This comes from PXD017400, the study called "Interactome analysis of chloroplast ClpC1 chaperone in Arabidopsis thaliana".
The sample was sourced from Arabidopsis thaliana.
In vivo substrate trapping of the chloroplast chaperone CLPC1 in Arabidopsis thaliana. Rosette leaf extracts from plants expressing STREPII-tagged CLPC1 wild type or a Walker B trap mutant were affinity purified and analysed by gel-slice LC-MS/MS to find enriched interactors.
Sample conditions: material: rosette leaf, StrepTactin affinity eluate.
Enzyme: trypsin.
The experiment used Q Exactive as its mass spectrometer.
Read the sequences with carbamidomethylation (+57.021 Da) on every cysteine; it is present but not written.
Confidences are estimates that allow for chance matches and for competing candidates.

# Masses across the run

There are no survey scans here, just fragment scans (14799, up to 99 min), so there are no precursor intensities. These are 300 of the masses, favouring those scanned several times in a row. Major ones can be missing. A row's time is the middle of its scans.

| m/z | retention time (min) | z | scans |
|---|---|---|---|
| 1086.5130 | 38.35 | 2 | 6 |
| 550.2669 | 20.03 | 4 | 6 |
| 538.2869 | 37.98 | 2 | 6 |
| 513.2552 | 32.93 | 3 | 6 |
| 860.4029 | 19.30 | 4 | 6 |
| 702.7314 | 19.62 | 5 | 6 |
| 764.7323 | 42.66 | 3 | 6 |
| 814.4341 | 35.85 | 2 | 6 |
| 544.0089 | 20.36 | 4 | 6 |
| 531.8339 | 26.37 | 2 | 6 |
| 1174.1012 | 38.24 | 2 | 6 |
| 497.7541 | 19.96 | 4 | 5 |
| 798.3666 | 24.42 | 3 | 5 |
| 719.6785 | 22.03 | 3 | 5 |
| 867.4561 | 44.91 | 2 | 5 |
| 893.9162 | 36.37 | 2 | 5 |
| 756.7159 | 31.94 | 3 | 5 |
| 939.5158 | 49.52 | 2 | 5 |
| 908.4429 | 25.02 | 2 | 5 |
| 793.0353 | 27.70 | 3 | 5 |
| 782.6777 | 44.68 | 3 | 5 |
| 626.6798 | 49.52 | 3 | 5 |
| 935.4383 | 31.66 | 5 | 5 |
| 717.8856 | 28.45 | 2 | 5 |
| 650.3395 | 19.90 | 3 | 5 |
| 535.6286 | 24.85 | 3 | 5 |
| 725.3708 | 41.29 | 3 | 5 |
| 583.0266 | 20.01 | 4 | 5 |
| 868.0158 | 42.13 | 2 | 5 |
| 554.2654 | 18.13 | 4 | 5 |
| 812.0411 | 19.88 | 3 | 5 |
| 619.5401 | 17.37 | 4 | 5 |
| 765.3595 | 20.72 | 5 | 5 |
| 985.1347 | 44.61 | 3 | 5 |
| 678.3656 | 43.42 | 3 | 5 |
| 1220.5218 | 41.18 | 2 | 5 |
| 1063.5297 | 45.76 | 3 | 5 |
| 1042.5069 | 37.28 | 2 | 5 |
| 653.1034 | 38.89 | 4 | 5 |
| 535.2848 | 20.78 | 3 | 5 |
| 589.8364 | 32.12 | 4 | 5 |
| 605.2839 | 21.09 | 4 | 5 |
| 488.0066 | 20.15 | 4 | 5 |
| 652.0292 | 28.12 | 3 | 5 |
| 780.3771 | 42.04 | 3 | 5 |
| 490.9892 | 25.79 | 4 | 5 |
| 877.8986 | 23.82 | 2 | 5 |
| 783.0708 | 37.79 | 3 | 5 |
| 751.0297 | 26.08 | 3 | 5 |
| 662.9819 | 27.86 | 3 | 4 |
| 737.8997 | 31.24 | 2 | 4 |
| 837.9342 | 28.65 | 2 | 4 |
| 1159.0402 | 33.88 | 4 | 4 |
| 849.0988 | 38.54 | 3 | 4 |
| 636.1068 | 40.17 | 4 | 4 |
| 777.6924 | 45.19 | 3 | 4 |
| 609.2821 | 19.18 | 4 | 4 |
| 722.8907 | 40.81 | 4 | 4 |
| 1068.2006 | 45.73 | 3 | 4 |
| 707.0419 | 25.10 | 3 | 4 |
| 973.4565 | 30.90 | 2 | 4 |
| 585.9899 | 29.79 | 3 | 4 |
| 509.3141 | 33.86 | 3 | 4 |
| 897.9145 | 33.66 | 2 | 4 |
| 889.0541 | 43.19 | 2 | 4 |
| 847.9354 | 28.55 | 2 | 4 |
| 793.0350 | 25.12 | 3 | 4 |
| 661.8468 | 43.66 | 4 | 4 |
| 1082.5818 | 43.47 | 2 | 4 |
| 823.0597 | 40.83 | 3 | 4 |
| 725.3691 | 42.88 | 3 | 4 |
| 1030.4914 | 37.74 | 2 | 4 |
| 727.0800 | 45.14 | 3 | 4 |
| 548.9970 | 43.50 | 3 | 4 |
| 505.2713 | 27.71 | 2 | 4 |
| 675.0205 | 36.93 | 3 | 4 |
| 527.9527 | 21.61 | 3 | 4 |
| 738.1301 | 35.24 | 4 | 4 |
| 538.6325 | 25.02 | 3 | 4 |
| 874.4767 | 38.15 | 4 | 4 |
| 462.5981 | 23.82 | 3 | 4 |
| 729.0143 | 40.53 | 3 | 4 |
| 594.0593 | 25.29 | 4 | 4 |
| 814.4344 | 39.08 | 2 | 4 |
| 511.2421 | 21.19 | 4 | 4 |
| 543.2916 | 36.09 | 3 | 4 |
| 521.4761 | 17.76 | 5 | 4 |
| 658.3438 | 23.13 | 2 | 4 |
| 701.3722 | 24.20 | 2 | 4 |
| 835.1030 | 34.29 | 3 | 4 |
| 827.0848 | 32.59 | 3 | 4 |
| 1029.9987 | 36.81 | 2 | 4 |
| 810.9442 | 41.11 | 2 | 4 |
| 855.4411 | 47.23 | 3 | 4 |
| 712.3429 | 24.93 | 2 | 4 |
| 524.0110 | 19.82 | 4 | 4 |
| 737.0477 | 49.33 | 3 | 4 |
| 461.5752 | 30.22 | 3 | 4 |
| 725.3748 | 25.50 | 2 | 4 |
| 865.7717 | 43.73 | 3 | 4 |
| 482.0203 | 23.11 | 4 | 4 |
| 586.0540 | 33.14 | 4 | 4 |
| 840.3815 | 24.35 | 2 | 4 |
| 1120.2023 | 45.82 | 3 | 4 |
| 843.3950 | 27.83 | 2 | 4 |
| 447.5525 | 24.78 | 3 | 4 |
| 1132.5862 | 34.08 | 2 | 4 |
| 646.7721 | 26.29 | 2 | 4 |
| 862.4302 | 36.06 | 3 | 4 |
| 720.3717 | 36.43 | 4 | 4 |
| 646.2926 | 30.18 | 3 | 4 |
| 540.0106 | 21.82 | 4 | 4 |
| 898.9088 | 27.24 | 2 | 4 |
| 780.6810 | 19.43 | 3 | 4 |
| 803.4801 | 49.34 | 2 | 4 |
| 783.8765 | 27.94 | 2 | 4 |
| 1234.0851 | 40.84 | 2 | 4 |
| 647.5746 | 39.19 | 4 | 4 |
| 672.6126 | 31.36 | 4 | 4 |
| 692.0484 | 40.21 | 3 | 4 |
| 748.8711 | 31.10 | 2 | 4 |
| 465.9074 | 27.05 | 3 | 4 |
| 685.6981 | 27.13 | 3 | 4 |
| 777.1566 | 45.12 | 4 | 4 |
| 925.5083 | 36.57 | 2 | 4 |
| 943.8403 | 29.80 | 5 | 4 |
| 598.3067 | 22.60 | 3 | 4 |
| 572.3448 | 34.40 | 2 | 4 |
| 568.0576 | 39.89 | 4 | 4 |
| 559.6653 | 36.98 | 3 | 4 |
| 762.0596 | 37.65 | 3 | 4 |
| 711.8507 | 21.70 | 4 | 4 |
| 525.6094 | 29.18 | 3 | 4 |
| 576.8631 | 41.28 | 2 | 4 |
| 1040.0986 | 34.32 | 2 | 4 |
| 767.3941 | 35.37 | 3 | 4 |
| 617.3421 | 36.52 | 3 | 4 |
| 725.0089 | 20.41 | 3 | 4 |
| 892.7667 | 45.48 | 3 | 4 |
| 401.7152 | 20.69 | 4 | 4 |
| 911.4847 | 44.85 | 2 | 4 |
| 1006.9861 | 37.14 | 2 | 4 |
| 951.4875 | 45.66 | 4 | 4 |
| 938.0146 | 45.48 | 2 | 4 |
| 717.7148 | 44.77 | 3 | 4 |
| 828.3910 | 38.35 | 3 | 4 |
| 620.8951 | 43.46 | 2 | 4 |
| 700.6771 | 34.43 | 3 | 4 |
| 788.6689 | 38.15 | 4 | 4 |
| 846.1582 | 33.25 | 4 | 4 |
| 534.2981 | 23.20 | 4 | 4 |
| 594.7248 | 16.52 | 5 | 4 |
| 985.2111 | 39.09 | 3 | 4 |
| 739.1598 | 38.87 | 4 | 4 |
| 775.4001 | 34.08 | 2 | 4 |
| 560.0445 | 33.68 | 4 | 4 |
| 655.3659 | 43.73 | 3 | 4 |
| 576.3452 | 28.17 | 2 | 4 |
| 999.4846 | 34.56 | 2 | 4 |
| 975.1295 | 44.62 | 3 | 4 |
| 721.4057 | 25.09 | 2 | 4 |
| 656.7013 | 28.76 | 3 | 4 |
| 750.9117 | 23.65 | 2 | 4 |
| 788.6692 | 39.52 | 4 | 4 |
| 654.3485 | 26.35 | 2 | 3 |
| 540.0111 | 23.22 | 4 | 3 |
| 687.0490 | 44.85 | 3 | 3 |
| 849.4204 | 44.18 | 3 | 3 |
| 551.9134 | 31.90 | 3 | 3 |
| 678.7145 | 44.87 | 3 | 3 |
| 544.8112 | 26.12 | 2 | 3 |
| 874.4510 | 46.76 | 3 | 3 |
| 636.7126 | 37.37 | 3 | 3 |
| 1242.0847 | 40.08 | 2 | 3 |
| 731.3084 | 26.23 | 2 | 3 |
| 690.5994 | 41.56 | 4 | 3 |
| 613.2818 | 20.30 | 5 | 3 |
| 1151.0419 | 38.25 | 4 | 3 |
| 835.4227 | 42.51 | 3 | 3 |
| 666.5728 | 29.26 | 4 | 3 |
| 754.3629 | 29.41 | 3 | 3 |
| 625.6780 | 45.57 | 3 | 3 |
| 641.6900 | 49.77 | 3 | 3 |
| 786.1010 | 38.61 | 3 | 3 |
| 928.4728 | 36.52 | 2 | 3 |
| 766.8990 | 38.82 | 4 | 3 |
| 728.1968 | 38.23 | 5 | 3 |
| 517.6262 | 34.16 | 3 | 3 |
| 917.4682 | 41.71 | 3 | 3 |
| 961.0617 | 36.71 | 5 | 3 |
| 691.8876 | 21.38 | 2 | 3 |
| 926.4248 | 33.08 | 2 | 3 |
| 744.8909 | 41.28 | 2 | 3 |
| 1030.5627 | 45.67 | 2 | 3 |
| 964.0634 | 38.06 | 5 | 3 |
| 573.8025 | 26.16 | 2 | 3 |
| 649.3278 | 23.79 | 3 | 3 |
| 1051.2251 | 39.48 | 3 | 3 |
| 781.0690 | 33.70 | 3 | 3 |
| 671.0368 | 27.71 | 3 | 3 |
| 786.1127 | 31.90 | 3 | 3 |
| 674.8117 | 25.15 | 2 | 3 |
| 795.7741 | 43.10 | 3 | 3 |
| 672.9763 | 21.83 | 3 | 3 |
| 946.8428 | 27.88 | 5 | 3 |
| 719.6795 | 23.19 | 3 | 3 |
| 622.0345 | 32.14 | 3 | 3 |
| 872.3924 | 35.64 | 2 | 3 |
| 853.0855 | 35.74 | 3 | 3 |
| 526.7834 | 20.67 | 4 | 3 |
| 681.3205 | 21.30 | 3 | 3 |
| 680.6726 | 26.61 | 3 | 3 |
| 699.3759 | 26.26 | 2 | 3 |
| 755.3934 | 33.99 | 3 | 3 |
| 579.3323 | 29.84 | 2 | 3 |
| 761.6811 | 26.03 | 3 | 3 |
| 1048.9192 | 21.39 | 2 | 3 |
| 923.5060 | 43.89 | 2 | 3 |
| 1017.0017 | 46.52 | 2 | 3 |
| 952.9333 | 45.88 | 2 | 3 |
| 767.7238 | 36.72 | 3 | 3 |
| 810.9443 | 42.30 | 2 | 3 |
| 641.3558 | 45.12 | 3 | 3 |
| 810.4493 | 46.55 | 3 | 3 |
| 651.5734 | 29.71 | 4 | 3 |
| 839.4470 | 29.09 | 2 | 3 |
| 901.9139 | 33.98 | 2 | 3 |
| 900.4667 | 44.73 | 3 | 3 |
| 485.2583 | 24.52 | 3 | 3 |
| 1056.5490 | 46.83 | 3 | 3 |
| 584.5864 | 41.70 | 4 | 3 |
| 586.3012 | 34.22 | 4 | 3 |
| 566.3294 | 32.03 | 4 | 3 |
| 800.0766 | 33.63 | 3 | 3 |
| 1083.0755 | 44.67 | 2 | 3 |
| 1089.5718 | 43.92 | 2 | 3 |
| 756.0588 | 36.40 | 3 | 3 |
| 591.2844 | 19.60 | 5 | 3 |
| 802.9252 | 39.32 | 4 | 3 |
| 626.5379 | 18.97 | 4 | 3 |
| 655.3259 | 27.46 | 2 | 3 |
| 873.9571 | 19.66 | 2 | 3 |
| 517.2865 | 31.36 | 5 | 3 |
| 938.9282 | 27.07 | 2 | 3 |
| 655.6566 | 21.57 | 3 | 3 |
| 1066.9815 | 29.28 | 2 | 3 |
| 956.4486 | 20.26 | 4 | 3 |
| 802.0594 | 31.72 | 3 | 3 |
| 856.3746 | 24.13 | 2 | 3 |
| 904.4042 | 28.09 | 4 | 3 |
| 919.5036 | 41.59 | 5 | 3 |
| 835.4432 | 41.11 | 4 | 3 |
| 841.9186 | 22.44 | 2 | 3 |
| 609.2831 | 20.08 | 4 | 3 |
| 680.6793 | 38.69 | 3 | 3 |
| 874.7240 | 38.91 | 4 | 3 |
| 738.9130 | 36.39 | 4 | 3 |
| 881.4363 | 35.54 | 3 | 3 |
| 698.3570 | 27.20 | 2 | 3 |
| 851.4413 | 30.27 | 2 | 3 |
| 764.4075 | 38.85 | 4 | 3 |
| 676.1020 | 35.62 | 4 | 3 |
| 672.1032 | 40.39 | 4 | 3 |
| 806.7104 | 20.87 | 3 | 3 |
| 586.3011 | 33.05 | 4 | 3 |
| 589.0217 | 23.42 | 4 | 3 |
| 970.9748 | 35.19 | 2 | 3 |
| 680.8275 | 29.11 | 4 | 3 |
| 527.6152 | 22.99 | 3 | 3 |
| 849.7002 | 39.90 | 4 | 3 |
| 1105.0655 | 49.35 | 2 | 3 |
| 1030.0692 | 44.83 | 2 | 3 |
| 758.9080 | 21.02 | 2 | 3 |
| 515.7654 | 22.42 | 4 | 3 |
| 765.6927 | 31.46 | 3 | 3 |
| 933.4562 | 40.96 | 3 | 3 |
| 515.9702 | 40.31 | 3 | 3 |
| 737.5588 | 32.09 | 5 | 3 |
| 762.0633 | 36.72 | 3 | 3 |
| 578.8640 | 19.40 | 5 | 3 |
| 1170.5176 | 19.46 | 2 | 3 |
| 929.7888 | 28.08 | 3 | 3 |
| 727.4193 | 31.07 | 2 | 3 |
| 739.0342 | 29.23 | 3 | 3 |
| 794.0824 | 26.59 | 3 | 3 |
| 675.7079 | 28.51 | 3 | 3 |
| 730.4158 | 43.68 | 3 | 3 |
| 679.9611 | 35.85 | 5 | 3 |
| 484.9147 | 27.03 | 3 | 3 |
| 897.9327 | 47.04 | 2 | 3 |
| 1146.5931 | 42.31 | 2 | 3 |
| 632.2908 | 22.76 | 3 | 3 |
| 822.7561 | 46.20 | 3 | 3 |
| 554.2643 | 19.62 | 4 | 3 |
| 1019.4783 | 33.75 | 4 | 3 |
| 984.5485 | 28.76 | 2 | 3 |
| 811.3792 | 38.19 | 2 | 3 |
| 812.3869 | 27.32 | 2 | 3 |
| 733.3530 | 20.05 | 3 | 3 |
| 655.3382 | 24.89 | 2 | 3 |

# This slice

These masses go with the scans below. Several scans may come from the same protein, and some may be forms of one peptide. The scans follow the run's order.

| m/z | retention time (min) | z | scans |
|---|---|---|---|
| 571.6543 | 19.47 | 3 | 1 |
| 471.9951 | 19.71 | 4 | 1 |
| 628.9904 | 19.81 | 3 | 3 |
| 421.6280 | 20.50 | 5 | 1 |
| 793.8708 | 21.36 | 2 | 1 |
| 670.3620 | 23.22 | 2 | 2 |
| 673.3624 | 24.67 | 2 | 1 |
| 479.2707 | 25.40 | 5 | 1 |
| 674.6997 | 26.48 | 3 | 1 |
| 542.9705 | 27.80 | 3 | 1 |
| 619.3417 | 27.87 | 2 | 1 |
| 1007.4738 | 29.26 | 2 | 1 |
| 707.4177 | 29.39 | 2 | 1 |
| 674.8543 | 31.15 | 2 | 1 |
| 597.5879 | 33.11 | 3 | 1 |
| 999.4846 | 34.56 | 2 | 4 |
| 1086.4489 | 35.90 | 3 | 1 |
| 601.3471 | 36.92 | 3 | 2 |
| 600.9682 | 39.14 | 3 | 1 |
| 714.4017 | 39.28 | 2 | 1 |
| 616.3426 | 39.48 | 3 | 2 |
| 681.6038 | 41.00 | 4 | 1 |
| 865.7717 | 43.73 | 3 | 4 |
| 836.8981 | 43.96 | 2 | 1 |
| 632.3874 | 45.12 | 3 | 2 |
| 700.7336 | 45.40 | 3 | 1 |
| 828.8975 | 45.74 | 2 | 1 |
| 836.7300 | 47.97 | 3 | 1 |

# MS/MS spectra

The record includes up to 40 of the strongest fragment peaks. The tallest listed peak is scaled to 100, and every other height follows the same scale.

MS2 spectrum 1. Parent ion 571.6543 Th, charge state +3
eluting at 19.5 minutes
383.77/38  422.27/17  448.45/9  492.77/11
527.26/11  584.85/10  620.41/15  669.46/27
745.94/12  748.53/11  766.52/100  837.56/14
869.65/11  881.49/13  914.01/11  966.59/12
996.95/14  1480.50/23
Assigned peaks: y7^2+ (383.77), y11^2+ (584.85), y6 (669.46), y7 (766.52), y8 (837.56), y9 (966.59)
Sequence: QVTTDTTEAPPVKVVK
Posterior probability: 90%

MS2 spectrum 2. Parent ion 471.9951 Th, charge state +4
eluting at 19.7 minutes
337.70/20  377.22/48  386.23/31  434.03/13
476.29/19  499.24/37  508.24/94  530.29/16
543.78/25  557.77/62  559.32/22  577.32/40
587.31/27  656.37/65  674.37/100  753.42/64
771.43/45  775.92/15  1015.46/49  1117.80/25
Assigned peaks: b9-18^2+ (499.24), b9^2+ (508.24), y10^2+ (543.78), b10^2+ (557.77), y5-18 (559.32), y5 (577.32), y6-18 (656.37), y6 (674.37), y7-18 (753.42), y7 (771.43), b9 (1015.46)
Sequence: MHSKFPASEVPPTETVK
Posterior probability: 90%

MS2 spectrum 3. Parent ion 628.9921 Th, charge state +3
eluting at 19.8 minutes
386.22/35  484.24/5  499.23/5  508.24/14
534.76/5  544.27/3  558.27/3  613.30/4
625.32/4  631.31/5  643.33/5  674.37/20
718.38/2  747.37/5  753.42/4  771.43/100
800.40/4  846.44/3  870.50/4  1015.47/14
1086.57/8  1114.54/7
The same neutral mass as scan 2, in a different charge state and at about the same time. Shared peaks include scan 2's b9, b9^2+, y6 and y7.
Assigned peaks: y7^2+ (386.22), b4 (484.24), b9-18^2+ (499.23), b9^2+ (508.24), b5-18 (613.30), int. PPTETV (625.32), b5 (631.31), y6 (674.37), y7-18 (753.42), y7 (771.43), y8 (870.50), b9 (1015.47), y10 (1086.57), b10 (1114.54)
Sequence: MHSKFPASEVPPTETVK
Posterior probability: 90%

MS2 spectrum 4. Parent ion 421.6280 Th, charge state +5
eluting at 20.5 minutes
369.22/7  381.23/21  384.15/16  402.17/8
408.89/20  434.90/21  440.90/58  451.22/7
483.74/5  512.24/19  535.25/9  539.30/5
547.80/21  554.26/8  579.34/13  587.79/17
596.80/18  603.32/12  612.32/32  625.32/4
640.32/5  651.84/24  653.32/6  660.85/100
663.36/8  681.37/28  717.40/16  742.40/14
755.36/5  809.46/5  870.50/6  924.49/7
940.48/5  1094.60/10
Assigned peaks: y3 (381.23), b4-18 (384.15), b4 (402.17), y12^3+ (440.90), int. PEGID (512.24), y10-17^2+ (539.30), y10^2+ (547.80), b6-18 (554.26), y11-18^2+ (603.32), y11^2+ (612.32), y12-18^2+ (651.84), b7-18 (653.32), y12^2+ (660.85), y6 (681.37), y13^2+ (717.40), y7 (809.46), y8 (924.49), y10 (1094.60)
Sequence: EGQSIGVIPEGIDKN[Deamidated]GKPHK
Posterior probability: 85%

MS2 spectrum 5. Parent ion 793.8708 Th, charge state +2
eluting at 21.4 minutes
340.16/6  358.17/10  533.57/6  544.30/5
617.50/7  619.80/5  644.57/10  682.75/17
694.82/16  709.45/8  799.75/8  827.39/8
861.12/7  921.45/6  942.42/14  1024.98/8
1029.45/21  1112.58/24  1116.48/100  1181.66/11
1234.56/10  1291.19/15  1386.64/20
Assigned peaks: y7 (827.39), y8 (942.42), y9 (1029.45), y10 (1116.48)
Sequence: LSGGGVSSDDSYVSTR
Posterior probability: 90%

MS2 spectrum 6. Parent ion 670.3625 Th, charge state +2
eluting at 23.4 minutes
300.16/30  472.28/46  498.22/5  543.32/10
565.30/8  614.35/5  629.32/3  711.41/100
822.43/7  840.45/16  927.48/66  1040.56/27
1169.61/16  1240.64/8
Assigned peaks: b3 (300.16), y4 (472.28), y5 (543.32), int. PAAPEV (565.30), y6 (614.35), b6 (629.32), y7 (711.41), y8-18 (822.43), y8 (840.45), y9 (927.48), y10 (1040.56), y11 (1169.61), y12 (1240.64)
Sequence: VAELSEPAAPEVK
Posterior probability: 99%

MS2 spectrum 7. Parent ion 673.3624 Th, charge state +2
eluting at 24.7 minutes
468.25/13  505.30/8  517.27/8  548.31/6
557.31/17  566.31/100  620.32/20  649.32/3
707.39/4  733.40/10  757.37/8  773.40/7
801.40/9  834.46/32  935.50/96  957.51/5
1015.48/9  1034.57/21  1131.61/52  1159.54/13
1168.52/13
Assigned peaks: y8^2+ (468.25), y10-18^2+ (557.31), y10^2+ (566.31), y5 (620.32), y6 (733.40), y7 (834.46), y8 (935.50), y9 (1034.57), y10 (1131.61)
Sequence: DVPVTTLDAMKR
Posterior probability: 99%

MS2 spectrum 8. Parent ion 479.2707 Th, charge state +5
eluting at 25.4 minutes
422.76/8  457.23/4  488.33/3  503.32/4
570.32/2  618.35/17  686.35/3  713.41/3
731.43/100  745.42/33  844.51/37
Assigned peaks: -
Sequence: unassigned

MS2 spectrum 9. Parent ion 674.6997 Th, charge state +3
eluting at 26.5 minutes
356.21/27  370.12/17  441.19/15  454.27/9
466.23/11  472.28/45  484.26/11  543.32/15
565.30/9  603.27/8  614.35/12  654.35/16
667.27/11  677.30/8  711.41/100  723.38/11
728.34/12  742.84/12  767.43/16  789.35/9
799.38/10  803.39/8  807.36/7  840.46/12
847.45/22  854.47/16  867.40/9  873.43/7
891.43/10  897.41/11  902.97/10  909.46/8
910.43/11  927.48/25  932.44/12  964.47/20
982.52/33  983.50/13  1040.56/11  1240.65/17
Against scan 6, the neutral mass is about 682.37 Da heavier. Shared peaks include scan 6's y4, y5, y6, y7, y8, y9, y10 and y12. Shifted by that mass: scan 6's b3 to 982.52 (b9 here).
Assigned peaks: y7^2+ (356.21), y4-18 (454.27), int. PAAPE (466.23), y4 (472.28), y5 (543.32), y16^3+ (565.30), y6 (614.35), int. PEKVAE (654.35), y7 (711.41), y8 (840.46), y16^2+ (847.45), y17-17^2+ (902.97), y9-18 (909.46), y9 (927.48), b9 (982.52), y10 (1040.56), y12 (1240.65)
Sequence: SLQPEKVAELSEPAAPEVK
Posterior probability: 99%

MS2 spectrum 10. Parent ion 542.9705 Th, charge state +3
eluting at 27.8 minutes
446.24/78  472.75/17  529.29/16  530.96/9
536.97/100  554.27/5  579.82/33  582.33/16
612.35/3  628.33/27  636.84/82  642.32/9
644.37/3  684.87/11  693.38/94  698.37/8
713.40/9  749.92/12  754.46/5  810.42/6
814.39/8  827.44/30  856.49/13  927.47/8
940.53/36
Assigned peaks: y4 (446.24), y8^2+ (472.75), y9^2+ (529.29), precursor-18^3+ (536.97), y10^2+ (579.82), b10-18^2+ (582.33), y11-17^2+ (628.33), y11^2+ (636.84), y12-17^2+ (684.87), y12^2+ (693.38), y13^2+ (749.92), y7-17 (814.39), y8-17 (927.47)
Sequence: QLINTLLNRDPSSR
Posterior probability: 99%

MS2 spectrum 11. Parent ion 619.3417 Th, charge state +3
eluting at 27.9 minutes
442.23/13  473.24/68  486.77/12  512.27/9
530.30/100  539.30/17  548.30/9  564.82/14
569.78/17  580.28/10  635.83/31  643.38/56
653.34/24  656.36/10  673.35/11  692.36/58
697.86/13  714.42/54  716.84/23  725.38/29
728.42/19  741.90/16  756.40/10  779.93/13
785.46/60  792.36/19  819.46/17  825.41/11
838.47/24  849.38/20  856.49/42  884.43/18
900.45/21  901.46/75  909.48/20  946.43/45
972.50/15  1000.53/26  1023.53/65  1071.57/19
Assigned peaks: b8-18^2+ (442.23), y5 (530.30), y16^3+ (548.30), y6 (643.38), y7 (714.42), y8 (785.46), y9 (856.49), b8-17 (884.43), b8 (901.46), b9 (1000.53), b10 (1071.57)
Sequence: VNTTKLDEVAAAIGPQTK
Posterior probability: 90%

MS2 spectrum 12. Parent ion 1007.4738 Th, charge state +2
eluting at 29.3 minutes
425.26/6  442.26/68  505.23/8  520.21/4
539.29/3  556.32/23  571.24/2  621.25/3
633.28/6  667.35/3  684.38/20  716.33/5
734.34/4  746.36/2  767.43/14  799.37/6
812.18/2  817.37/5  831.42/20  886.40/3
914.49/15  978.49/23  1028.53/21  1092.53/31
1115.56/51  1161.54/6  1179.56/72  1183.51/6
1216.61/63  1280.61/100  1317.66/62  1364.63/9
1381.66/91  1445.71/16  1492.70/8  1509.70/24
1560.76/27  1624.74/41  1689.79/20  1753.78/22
Assigned peaks: b4 (505.23), int. FEDQ (520.21), y5 (556.32), b5 (633.28), y6-17 (667.35), y6 (684.38), b6-18 (716.33), b6 (734.34), y13-18^2+ (746.36), b7-18 (817.37), y7 (831.42), y8-64 (914.49), y8 (978.49), y9-64 (1028.53), y9 (1092.53), y10-64 (1115.56), y10-18 (1161.54), y10 (1179.56), y11-64 (1216.61), y11 (1280.61), y12-64 (1317.66), y12-17 (1364.63), y12 (1381.66), y13-64 (1445.71), y13 (1509.70), y14 (1624.74), y15-64 (1689.79), y15 (1753.78)
Sequence: LFEDQTTSNFM[Oxidation]QNPGIR
Posterior probability: 99%

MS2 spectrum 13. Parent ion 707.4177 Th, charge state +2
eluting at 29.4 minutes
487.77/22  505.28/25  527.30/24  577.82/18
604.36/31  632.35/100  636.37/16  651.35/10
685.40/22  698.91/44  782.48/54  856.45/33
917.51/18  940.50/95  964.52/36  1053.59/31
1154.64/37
Assigned peaks: b9^2+ (527.30), b10^2+ (577.82), a5 (604.36), b5 (632.35), int. PPNLTL (636.37), y7 (782.48), b8 (940.50), b9 (1053.59), b10 (1154.64)
Sequence: NRFTLPPNLTLK
Posterior probability: 90%

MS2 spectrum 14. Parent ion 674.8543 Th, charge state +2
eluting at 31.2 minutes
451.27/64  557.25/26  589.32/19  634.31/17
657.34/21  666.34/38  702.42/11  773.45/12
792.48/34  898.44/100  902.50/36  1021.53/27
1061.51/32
Assigned peaks: y3 (451.27), b5 (557.25), y9^2+ (589.32), precursor-17^2+ (666.34), y6 (792.48), b8 (898.44), y8 (1021.53), b9 (1061.51)
Sequence: GNRNDLLDYLR
Posterior probability: 99%

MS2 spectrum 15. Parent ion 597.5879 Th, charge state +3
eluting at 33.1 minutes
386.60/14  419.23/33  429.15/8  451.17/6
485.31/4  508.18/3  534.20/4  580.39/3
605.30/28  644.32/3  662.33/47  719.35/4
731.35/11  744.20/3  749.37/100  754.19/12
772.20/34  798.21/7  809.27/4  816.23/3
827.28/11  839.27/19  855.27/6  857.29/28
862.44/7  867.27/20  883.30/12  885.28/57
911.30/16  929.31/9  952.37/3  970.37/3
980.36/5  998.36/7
Assigned peaks: -
Sequence: unknown

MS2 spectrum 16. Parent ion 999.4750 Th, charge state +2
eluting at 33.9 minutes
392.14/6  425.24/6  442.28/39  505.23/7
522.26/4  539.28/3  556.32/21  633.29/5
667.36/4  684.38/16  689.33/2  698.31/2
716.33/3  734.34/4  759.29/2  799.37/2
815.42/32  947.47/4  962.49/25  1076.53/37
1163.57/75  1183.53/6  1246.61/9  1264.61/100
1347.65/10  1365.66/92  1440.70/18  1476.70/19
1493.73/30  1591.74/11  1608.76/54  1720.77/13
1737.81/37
Compared with scan 12, the neutral mass is about 16.00 Da lighter. Recurring here: scan 12's b4, b5, b6, y5 and y6. Moved by the same mass: that scan's y7 to 815.42, y8 to 962.49, y9 to 1076.53, y10 to 1163.57, y11 to 1264.61.
Assigned peaks: y4 (442.28), b4 (505.23), y5 (556.32), b5 (633.29), y6-17 (667.36), y6 (684.38), b6-18 (716.33), b6 (734.34), y7 (815.42), y8 (962.49), y9 (1076.53), y10 (1163.57), b10 (1183.53), y11-18 (1246.61), y11 (1264.61), y12-18 (1347.65), y12 (1365.66), y13-17 (1476.70), y13 (1493.73), y14-17 (1591.74), y14 (1608.76), y15-17 (1720.77), y15 (1737.81)
Sequence: LFEDQTTSNFMQNPGIR
Posterior probability: 99%

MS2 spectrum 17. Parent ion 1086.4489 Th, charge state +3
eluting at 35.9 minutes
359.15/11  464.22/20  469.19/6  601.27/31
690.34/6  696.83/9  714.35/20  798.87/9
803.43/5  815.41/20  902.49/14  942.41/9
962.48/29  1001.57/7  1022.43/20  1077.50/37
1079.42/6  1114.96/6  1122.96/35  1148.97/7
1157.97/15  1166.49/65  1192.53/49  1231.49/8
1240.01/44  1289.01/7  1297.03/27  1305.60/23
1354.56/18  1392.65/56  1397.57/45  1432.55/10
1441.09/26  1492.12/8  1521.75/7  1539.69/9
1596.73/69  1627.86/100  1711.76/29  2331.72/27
Assigned peaks: b4-18 (359.15), y5 (601.27), y12^2+ (696.83), y6 (714.35), y14^2+ (798.87), y7 (815.41), y17^2+ (942.41), y8 (962.48), y18^2+ (1022.43), y9 (1077.50), y19^2+ (1079.42), y20^2+ (1122.96), y21-17^2+ (1157.97), y21^2+ (1166.49), y10 (1192.53), y22-17^2+ (1231.49), y22^2+ (1240.01), y23^2+ (1297.03), y11 (1305.60), y12 (1392.65), b26^2+ (1397.57), b27-17^2+ (1432.55), b27^2+ (1441.09), y13 (1539.69), y14 (1596.73), y15 (1711.76)
Sequence: SSTTSSNNFSSNCGDDGFSLDDFTLHSDSR
Posterior probability: 99%

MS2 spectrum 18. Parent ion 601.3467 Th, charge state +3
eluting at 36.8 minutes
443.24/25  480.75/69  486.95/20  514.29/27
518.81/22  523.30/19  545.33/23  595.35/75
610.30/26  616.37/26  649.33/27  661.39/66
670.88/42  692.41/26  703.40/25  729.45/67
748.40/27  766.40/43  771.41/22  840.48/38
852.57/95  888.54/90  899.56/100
Assigned peaks: b8-18^2+ (443.24), b9^2+ (480.75), y14^3+ (486.95), y10^2+ (518.81), y5 (545.33), precursor-18^3+ (595.35), y6 (616.37), b6-18 (649.33), y13^2+ (661.39), b13-18^2+ (670.88), y7 (729.45), b7-18 (748.40), b7 (766.40), y9 (899.56)
Sequence: ETIHSVVHGLLATLSPK
Posterior probability: 90%

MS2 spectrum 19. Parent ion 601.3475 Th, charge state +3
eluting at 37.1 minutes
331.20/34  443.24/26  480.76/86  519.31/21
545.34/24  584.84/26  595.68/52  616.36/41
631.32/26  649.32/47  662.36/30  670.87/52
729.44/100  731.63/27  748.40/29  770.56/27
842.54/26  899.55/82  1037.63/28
The same precursor as scan 18 and at about the same time. Recurring here: that scan's b9^2+, y5, y6, y7 and y9.
Assigned peaks: y3 (331.20), b8-18^2+ (443.24), b9^2+ (480.76), y5 (545.34), b11-18^2+ (584.84), precursor-17^3+ (595.68), y6 (616.36), b13-18^2+ (670.87), y7 (729.44), b7-18 (748.40), y8 (842.54), y9 (899.55)
Sequence: ETIHSVVHGLLATLSPK
Posterior probability: 90%

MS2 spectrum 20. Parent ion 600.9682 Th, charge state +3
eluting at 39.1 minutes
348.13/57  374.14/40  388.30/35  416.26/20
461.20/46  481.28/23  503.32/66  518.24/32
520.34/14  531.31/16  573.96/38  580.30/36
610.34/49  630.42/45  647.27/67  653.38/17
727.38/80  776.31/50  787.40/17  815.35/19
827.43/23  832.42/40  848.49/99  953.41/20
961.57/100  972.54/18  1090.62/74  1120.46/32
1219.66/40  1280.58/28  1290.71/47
Assigned peaks: y9^2+ (610.34), y5 (630.42), b6-64 (647.27), y11^2+ (727.38), b7-64 (776.31), y13^2+ (827.43), y6 (848.49), b8 (953.41), y7 (961.57), y8 (1090.62), y9 (1219.66), y10 (1290.71)
Sequence: M[Oxidation]AEYAEELW[Dioxidation]ELLKK
Posterior probability: 90%

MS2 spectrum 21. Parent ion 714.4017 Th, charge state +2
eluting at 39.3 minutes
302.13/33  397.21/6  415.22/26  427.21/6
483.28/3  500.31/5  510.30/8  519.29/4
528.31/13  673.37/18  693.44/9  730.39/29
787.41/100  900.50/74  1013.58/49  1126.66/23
Assigned peaks: b3 (302.13), b4-18 (397.21), b4 (415.22), a5 (500.31), b5-18 (510.30), y4 (519.29), b5 (528.31), y6 (673.37), y7 (730.39), y8 (787.41), y9 (900.50), y10 (1013.58), y11 (1126.66)
Sequence: DSVLLLGGPGWSVK
Posterior probability: 99%

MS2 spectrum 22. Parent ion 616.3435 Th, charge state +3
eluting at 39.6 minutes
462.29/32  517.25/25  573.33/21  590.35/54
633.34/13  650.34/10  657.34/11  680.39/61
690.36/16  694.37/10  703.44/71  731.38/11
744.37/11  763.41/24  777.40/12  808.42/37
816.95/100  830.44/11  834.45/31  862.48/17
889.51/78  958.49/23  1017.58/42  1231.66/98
Assigned peaks: y4 (462.29), y5-17 (573.33), y5 (590.35), y11^2+ (680.39), y6 (703.44), b6 (731.38), y13-17^2+ (808.42), y13^2+ (816.95), b7 (830.44), y7 (889.51), b8 (958.49), y8 (1017.58), y10 (1231.66)
Sequence: TLSWKDVQWLQTITK
Posterior probability: 99%

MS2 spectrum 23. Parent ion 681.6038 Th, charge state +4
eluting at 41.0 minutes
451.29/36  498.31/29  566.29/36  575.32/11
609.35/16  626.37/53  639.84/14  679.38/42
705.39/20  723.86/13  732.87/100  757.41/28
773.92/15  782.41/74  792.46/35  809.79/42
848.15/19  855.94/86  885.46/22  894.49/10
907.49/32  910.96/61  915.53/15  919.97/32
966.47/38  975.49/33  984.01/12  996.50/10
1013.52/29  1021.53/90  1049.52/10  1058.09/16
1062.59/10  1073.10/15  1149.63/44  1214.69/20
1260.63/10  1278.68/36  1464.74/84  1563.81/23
Assigned peaks: y4 (566.29), y9^2+ (575.32), b6-17 (609.35), b6 (626.37), y10^2+ (639.84), y5 (679.38), y12-18^2+ (723.86), y12^2+ (732.87), b7 (757.41), y13^2+ (782.41), y6 (792.46), y14^2+ (855.94), b8 (885.46), y7 (907.49), y15-18^2+ (910.96), y15^2+ (919.97), b17^2+ (966.47), y16-17^2+ (975.49), y16^2+ (984.01), b9-17 (996.50), b9 (1013.52), y8 (1021.53), y17^2+ (1049.52), y9 (1149.63), y10 (1278.68), y12 (1464.74), y13 (1563.81)
Sequence: KNAALQMQQFVGEEKNDLLDYLR
Posterior probability: 99%

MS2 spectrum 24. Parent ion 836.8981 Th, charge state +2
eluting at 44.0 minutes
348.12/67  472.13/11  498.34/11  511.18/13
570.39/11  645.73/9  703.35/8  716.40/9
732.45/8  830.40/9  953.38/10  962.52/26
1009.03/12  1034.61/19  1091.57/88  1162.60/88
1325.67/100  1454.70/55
Relative to scan 20, this peptide measures about 128.10 Da lighter. Shifted by that mass: scan 20's y8 to 962.52 (y7 here), y9 to 1091.57 (y8 here), y10 to 1162.60 (y9 here).
Assigned peaks: b3 (348.12), b4 (511.18), y5-17 (703.35), b8 (953.38), y7 (962.52), y8 (1091.57), y9 (1162.60), y10 (1325.67), y11 (1454.70)
Sequence: M[Oxidation]AEYAEELW[Dioxidation]ELLK
Posterior probability: 85%

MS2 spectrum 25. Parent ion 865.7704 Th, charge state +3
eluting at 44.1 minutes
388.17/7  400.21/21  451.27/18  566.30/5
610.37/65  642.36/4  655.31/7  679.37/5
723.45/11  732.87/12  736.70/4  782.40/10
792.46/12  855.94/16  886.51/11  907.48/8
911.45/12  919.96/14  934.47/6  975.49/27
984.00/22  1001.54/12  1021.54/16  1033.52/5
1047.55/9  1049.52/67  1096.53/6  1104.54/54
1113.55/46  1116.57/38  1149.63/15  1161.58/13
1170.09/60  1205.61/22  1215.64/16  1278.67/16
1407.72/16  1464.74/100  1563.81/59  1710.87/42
Relative to scan 23, the neutral mass is about 128.10 Da lighter. Recurring here: scan 23's y12, y12^2+, y13, y13^2+, y14^2+, y15^2+, y16^2+ and y17^2+.
Assigned peaks: int. QMQ (388.17), y3 (451.27), y4 (566.30), y5 (679.37), y12^2+ (732.87), y13^2+ (782.40), y6 (792.46), y14^2+ (855.94), y7 (907.48), y15-17^2+ (911.45), y15^2+ (919.96), y16-17^2+ (975.49), y16^2+ (984.00), y8 (1021.54), y17^2+ (1049.52), y18-18^2+ (1104.54), y18^2+ (1113.55), y9 (1149.63), y19-17^2+ (1161.58), y19^2+ (1170.09), y20^2+ (1205.61), y10 (1278.67), y11 (1407.72), y12 (1464.74), y13 (1563.81), y14 (1710.87)
Sequence: NAALQMQQFVGEEKNDLLDYLR
Posterior probability: 99%
Likely co-fragmented peptide: WVDKIYELM[Oxidation]DAVDDYIPIPQR [z=3] - y5 (610.37), b5 (642.36), y6 (723.45), y7 (886.51), b7 (934.47), y8 (1001.54), b8 (1047.55), y9 (1116.57), y10 (1215.64)

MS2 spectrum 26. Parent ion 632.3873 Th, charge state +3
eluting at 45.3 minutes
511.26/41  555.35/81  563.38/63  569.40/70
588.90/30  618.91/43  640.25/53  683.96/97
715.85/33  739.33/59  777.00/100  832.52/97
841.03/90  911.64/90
Assigned peaks: y10^2+ (563.38), y5 (569.40), y11-17^2+ (618.91), y12^2+ (683.96), y13^2+ (777.00), y14-17^2+ (832.52), y14^2+ (841.03), y8 (911.64)
Sequence: DVQWLQTITKLPILVK
Posterior probability: 90%

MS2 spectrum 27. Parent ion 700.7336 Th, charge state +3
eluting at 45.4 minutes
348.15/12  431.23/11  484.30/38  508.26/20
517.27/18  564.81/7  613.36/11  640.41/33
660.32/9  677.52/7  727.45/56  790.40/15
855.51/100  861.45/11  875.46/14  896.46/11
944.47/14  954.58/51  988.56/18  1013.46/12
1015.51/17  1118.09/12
Assigned peaks: y6 (640.41), y7 (727.45), b7 (790.40), y8 (855.51), b8 (861.45), y9 (954.58), b10-18 (1015.51)
Sequence: TM[Oxidation]VITDLAATLVQSGVPVIR
Posterior probability: 90%

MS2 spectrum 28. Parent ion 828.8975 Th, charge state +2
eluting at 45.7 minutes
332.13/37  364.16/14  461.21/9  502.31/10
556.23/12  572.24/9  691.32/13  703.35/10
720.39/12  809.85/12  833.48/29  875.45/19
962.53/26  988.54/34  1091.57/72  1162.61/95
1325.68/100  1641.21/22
Against scan 24, the neutral mass is about 16.00 Da lighter. Recurring here: scan 24's y7, y8, y9 and y10. Moved by the same mass: scan 24's b3 to 332.13.
Assigned peaks: b3 (332.13), int. ELW[Dioxidation] (461.21), y4 (502.31), y5 (720.39), y6 (833.48), y7 (962.53), y8 (1091.57), y9 (1162.61), y10 (1325.68)
Sequence: MAEYAEELW[Dioxidation]ELLK
Posterior probability: 85%

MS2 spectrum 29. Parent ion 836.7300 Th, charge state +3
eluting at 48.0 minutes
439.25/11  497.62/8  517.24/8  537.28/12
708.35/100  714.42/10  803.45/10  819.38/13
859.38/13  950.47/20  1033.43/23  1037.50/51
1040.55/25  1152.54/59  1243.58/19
Assigned peaks: b6-18 (517.24), y5 (537.28), y7 (708.35), y8-18 (819.38), y9 (950.47), b10 (1033.43), y10 (1037.50), y11 (1152.54), b12 (1243.58)
Sequence: SGVFGSYDYGPLLDSLEGNTGFGR
Posterior probability: 90%

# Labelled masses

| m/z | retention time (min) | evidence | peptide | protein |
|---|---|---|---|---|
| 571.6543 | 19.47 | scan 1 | QVTTDTTEAPPVKVVK | LFNR1 |
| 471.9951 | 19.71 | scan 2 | MHSKFPASEVPPTETVK | MAR-binding filament-like protein (O82329) |
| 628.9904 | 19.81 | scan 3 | MHSKFPASEVPPTETVK | MAR-binding filament-like protein (O82329) |
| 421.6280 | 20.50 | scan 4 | EGQSIGVIPEGIDKN[Deamidated]GKPHK | LFNR1 |
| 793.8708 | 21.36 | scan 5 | LSGGGVSSDDSYVSTR | hypothetical protein (A0A7G2F7N6) |
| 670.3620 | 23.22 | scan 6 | VAELSEPAAPEVK | MAR-binding filament-like protein (O82329) |
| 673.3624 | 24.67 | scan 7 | DVPVTTLDAMKR | MAR-binding filament-like protein (O82329) |
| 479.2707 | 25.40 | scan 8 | not assigned | - |
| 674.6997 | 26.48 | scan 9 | SLQPEKVAELSEPAAPEVK | MAR-binding filament-like protein (O82329) |
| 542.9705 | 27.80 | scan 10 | QLINTLLNRDPSSR | PHOT2 |
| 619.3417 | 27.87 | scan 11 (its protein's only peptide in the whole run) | VNTTKLDEVAAAIGPQTK | At3g57050 (rests on one peptide) |
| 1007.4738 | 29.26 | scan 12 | LFEDQTTSNFM[Oxidation]QNPGIR | hypothetical protein (A0A7G2F7N6) |
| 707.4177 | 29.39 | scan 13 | NRFTLPPNLTLK | GLO1 (or a close relative) |
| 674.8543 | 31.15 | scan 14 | GNRNDLLDYLR | hypothetical protein (A0A7G2F7N6) |
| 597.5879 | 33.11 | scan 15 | not assigned | - |
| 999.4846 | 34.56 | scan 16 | LFEDQTTSNFMQNPGIR | hypothetical protein (A0A7G2F7N6) |
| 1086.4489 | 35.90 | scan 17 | SSTTSSNNFSSNCGDDGFSLDDFTLHSDSR | MAR-binding filament-like protein (O82329) |
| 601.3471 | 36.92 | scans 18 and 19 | ETIHSVVHGLLATLSPK | MAR-binding filament-like protein (O82329) |
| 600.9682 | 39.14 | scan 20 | M[Oxidation]AEYAEELW[Dioxidation]ELLKK | LFNR1 |
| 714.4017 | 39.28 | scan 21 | DSVLLLGGPGWSVK | PER67 |
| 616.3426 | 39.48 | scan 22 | TLSWKDVQWLQTITK | GLO1 |
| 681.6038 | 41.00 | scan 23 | KNAALQMQQFVGEEKNDLLDYLR | MAR-binding filament-like protein (O82329) |
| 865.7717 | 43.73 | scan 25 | NAALQMQQFVGEEKNDLLDYLR | MAR-binding filament-like protein (O82329) |
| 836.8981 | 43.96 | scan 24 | M[Oxidation]AEYAEELW[Dioxidation]ELLK | LFNR1 |
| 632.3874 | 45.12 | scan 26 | DVQWLQTITKLPILVK | GLO1 |
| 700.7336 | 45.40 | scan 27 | TM[Oxidation]VITDLAATLVQSGVPVIR | PAT |
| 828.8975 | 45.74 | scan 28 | MAEYAEELW[Dioxidation]ELLK | LFNR1 |
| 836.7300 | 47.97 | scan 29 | SGVFGSYDYGPLLDSLEGNTGFGR | PHS2 |

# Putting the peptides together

- Scans 1, 4, 20, 24 and 28: 4 peptides of Ferredoxin--NADP reductase, leaf isozyme 1, chloroplastic (LFNR1, Q9FKW6). These scans cover residues 49-64, 118-137 and 297-310 of its 360 residues.
- Scans 2, 3, 6, 7, 9, 17, 18, 19, 23 and 25: 8 peptides of MAR-binding filament-like protein (At2g14910, O82329). These scans cover residues 45-74, 99-110 and 242-317 of its 386 residues.
- Scans 5, 12, 14 and 16: 3 peptides of hypothetical protein (At5g14970, A0A7G2F7N6). These scans cover residues 54-69, 247-257 and 290-306 of its 355 residues.
- Scans 13, 22 and 26: 3 peptides of Glycolate oxidase 1 (GLO1, Q9LRR9). These scans cover residues 170-181 and 210-230 of its 367 residues. 1 of the peptides could also come from a close relative.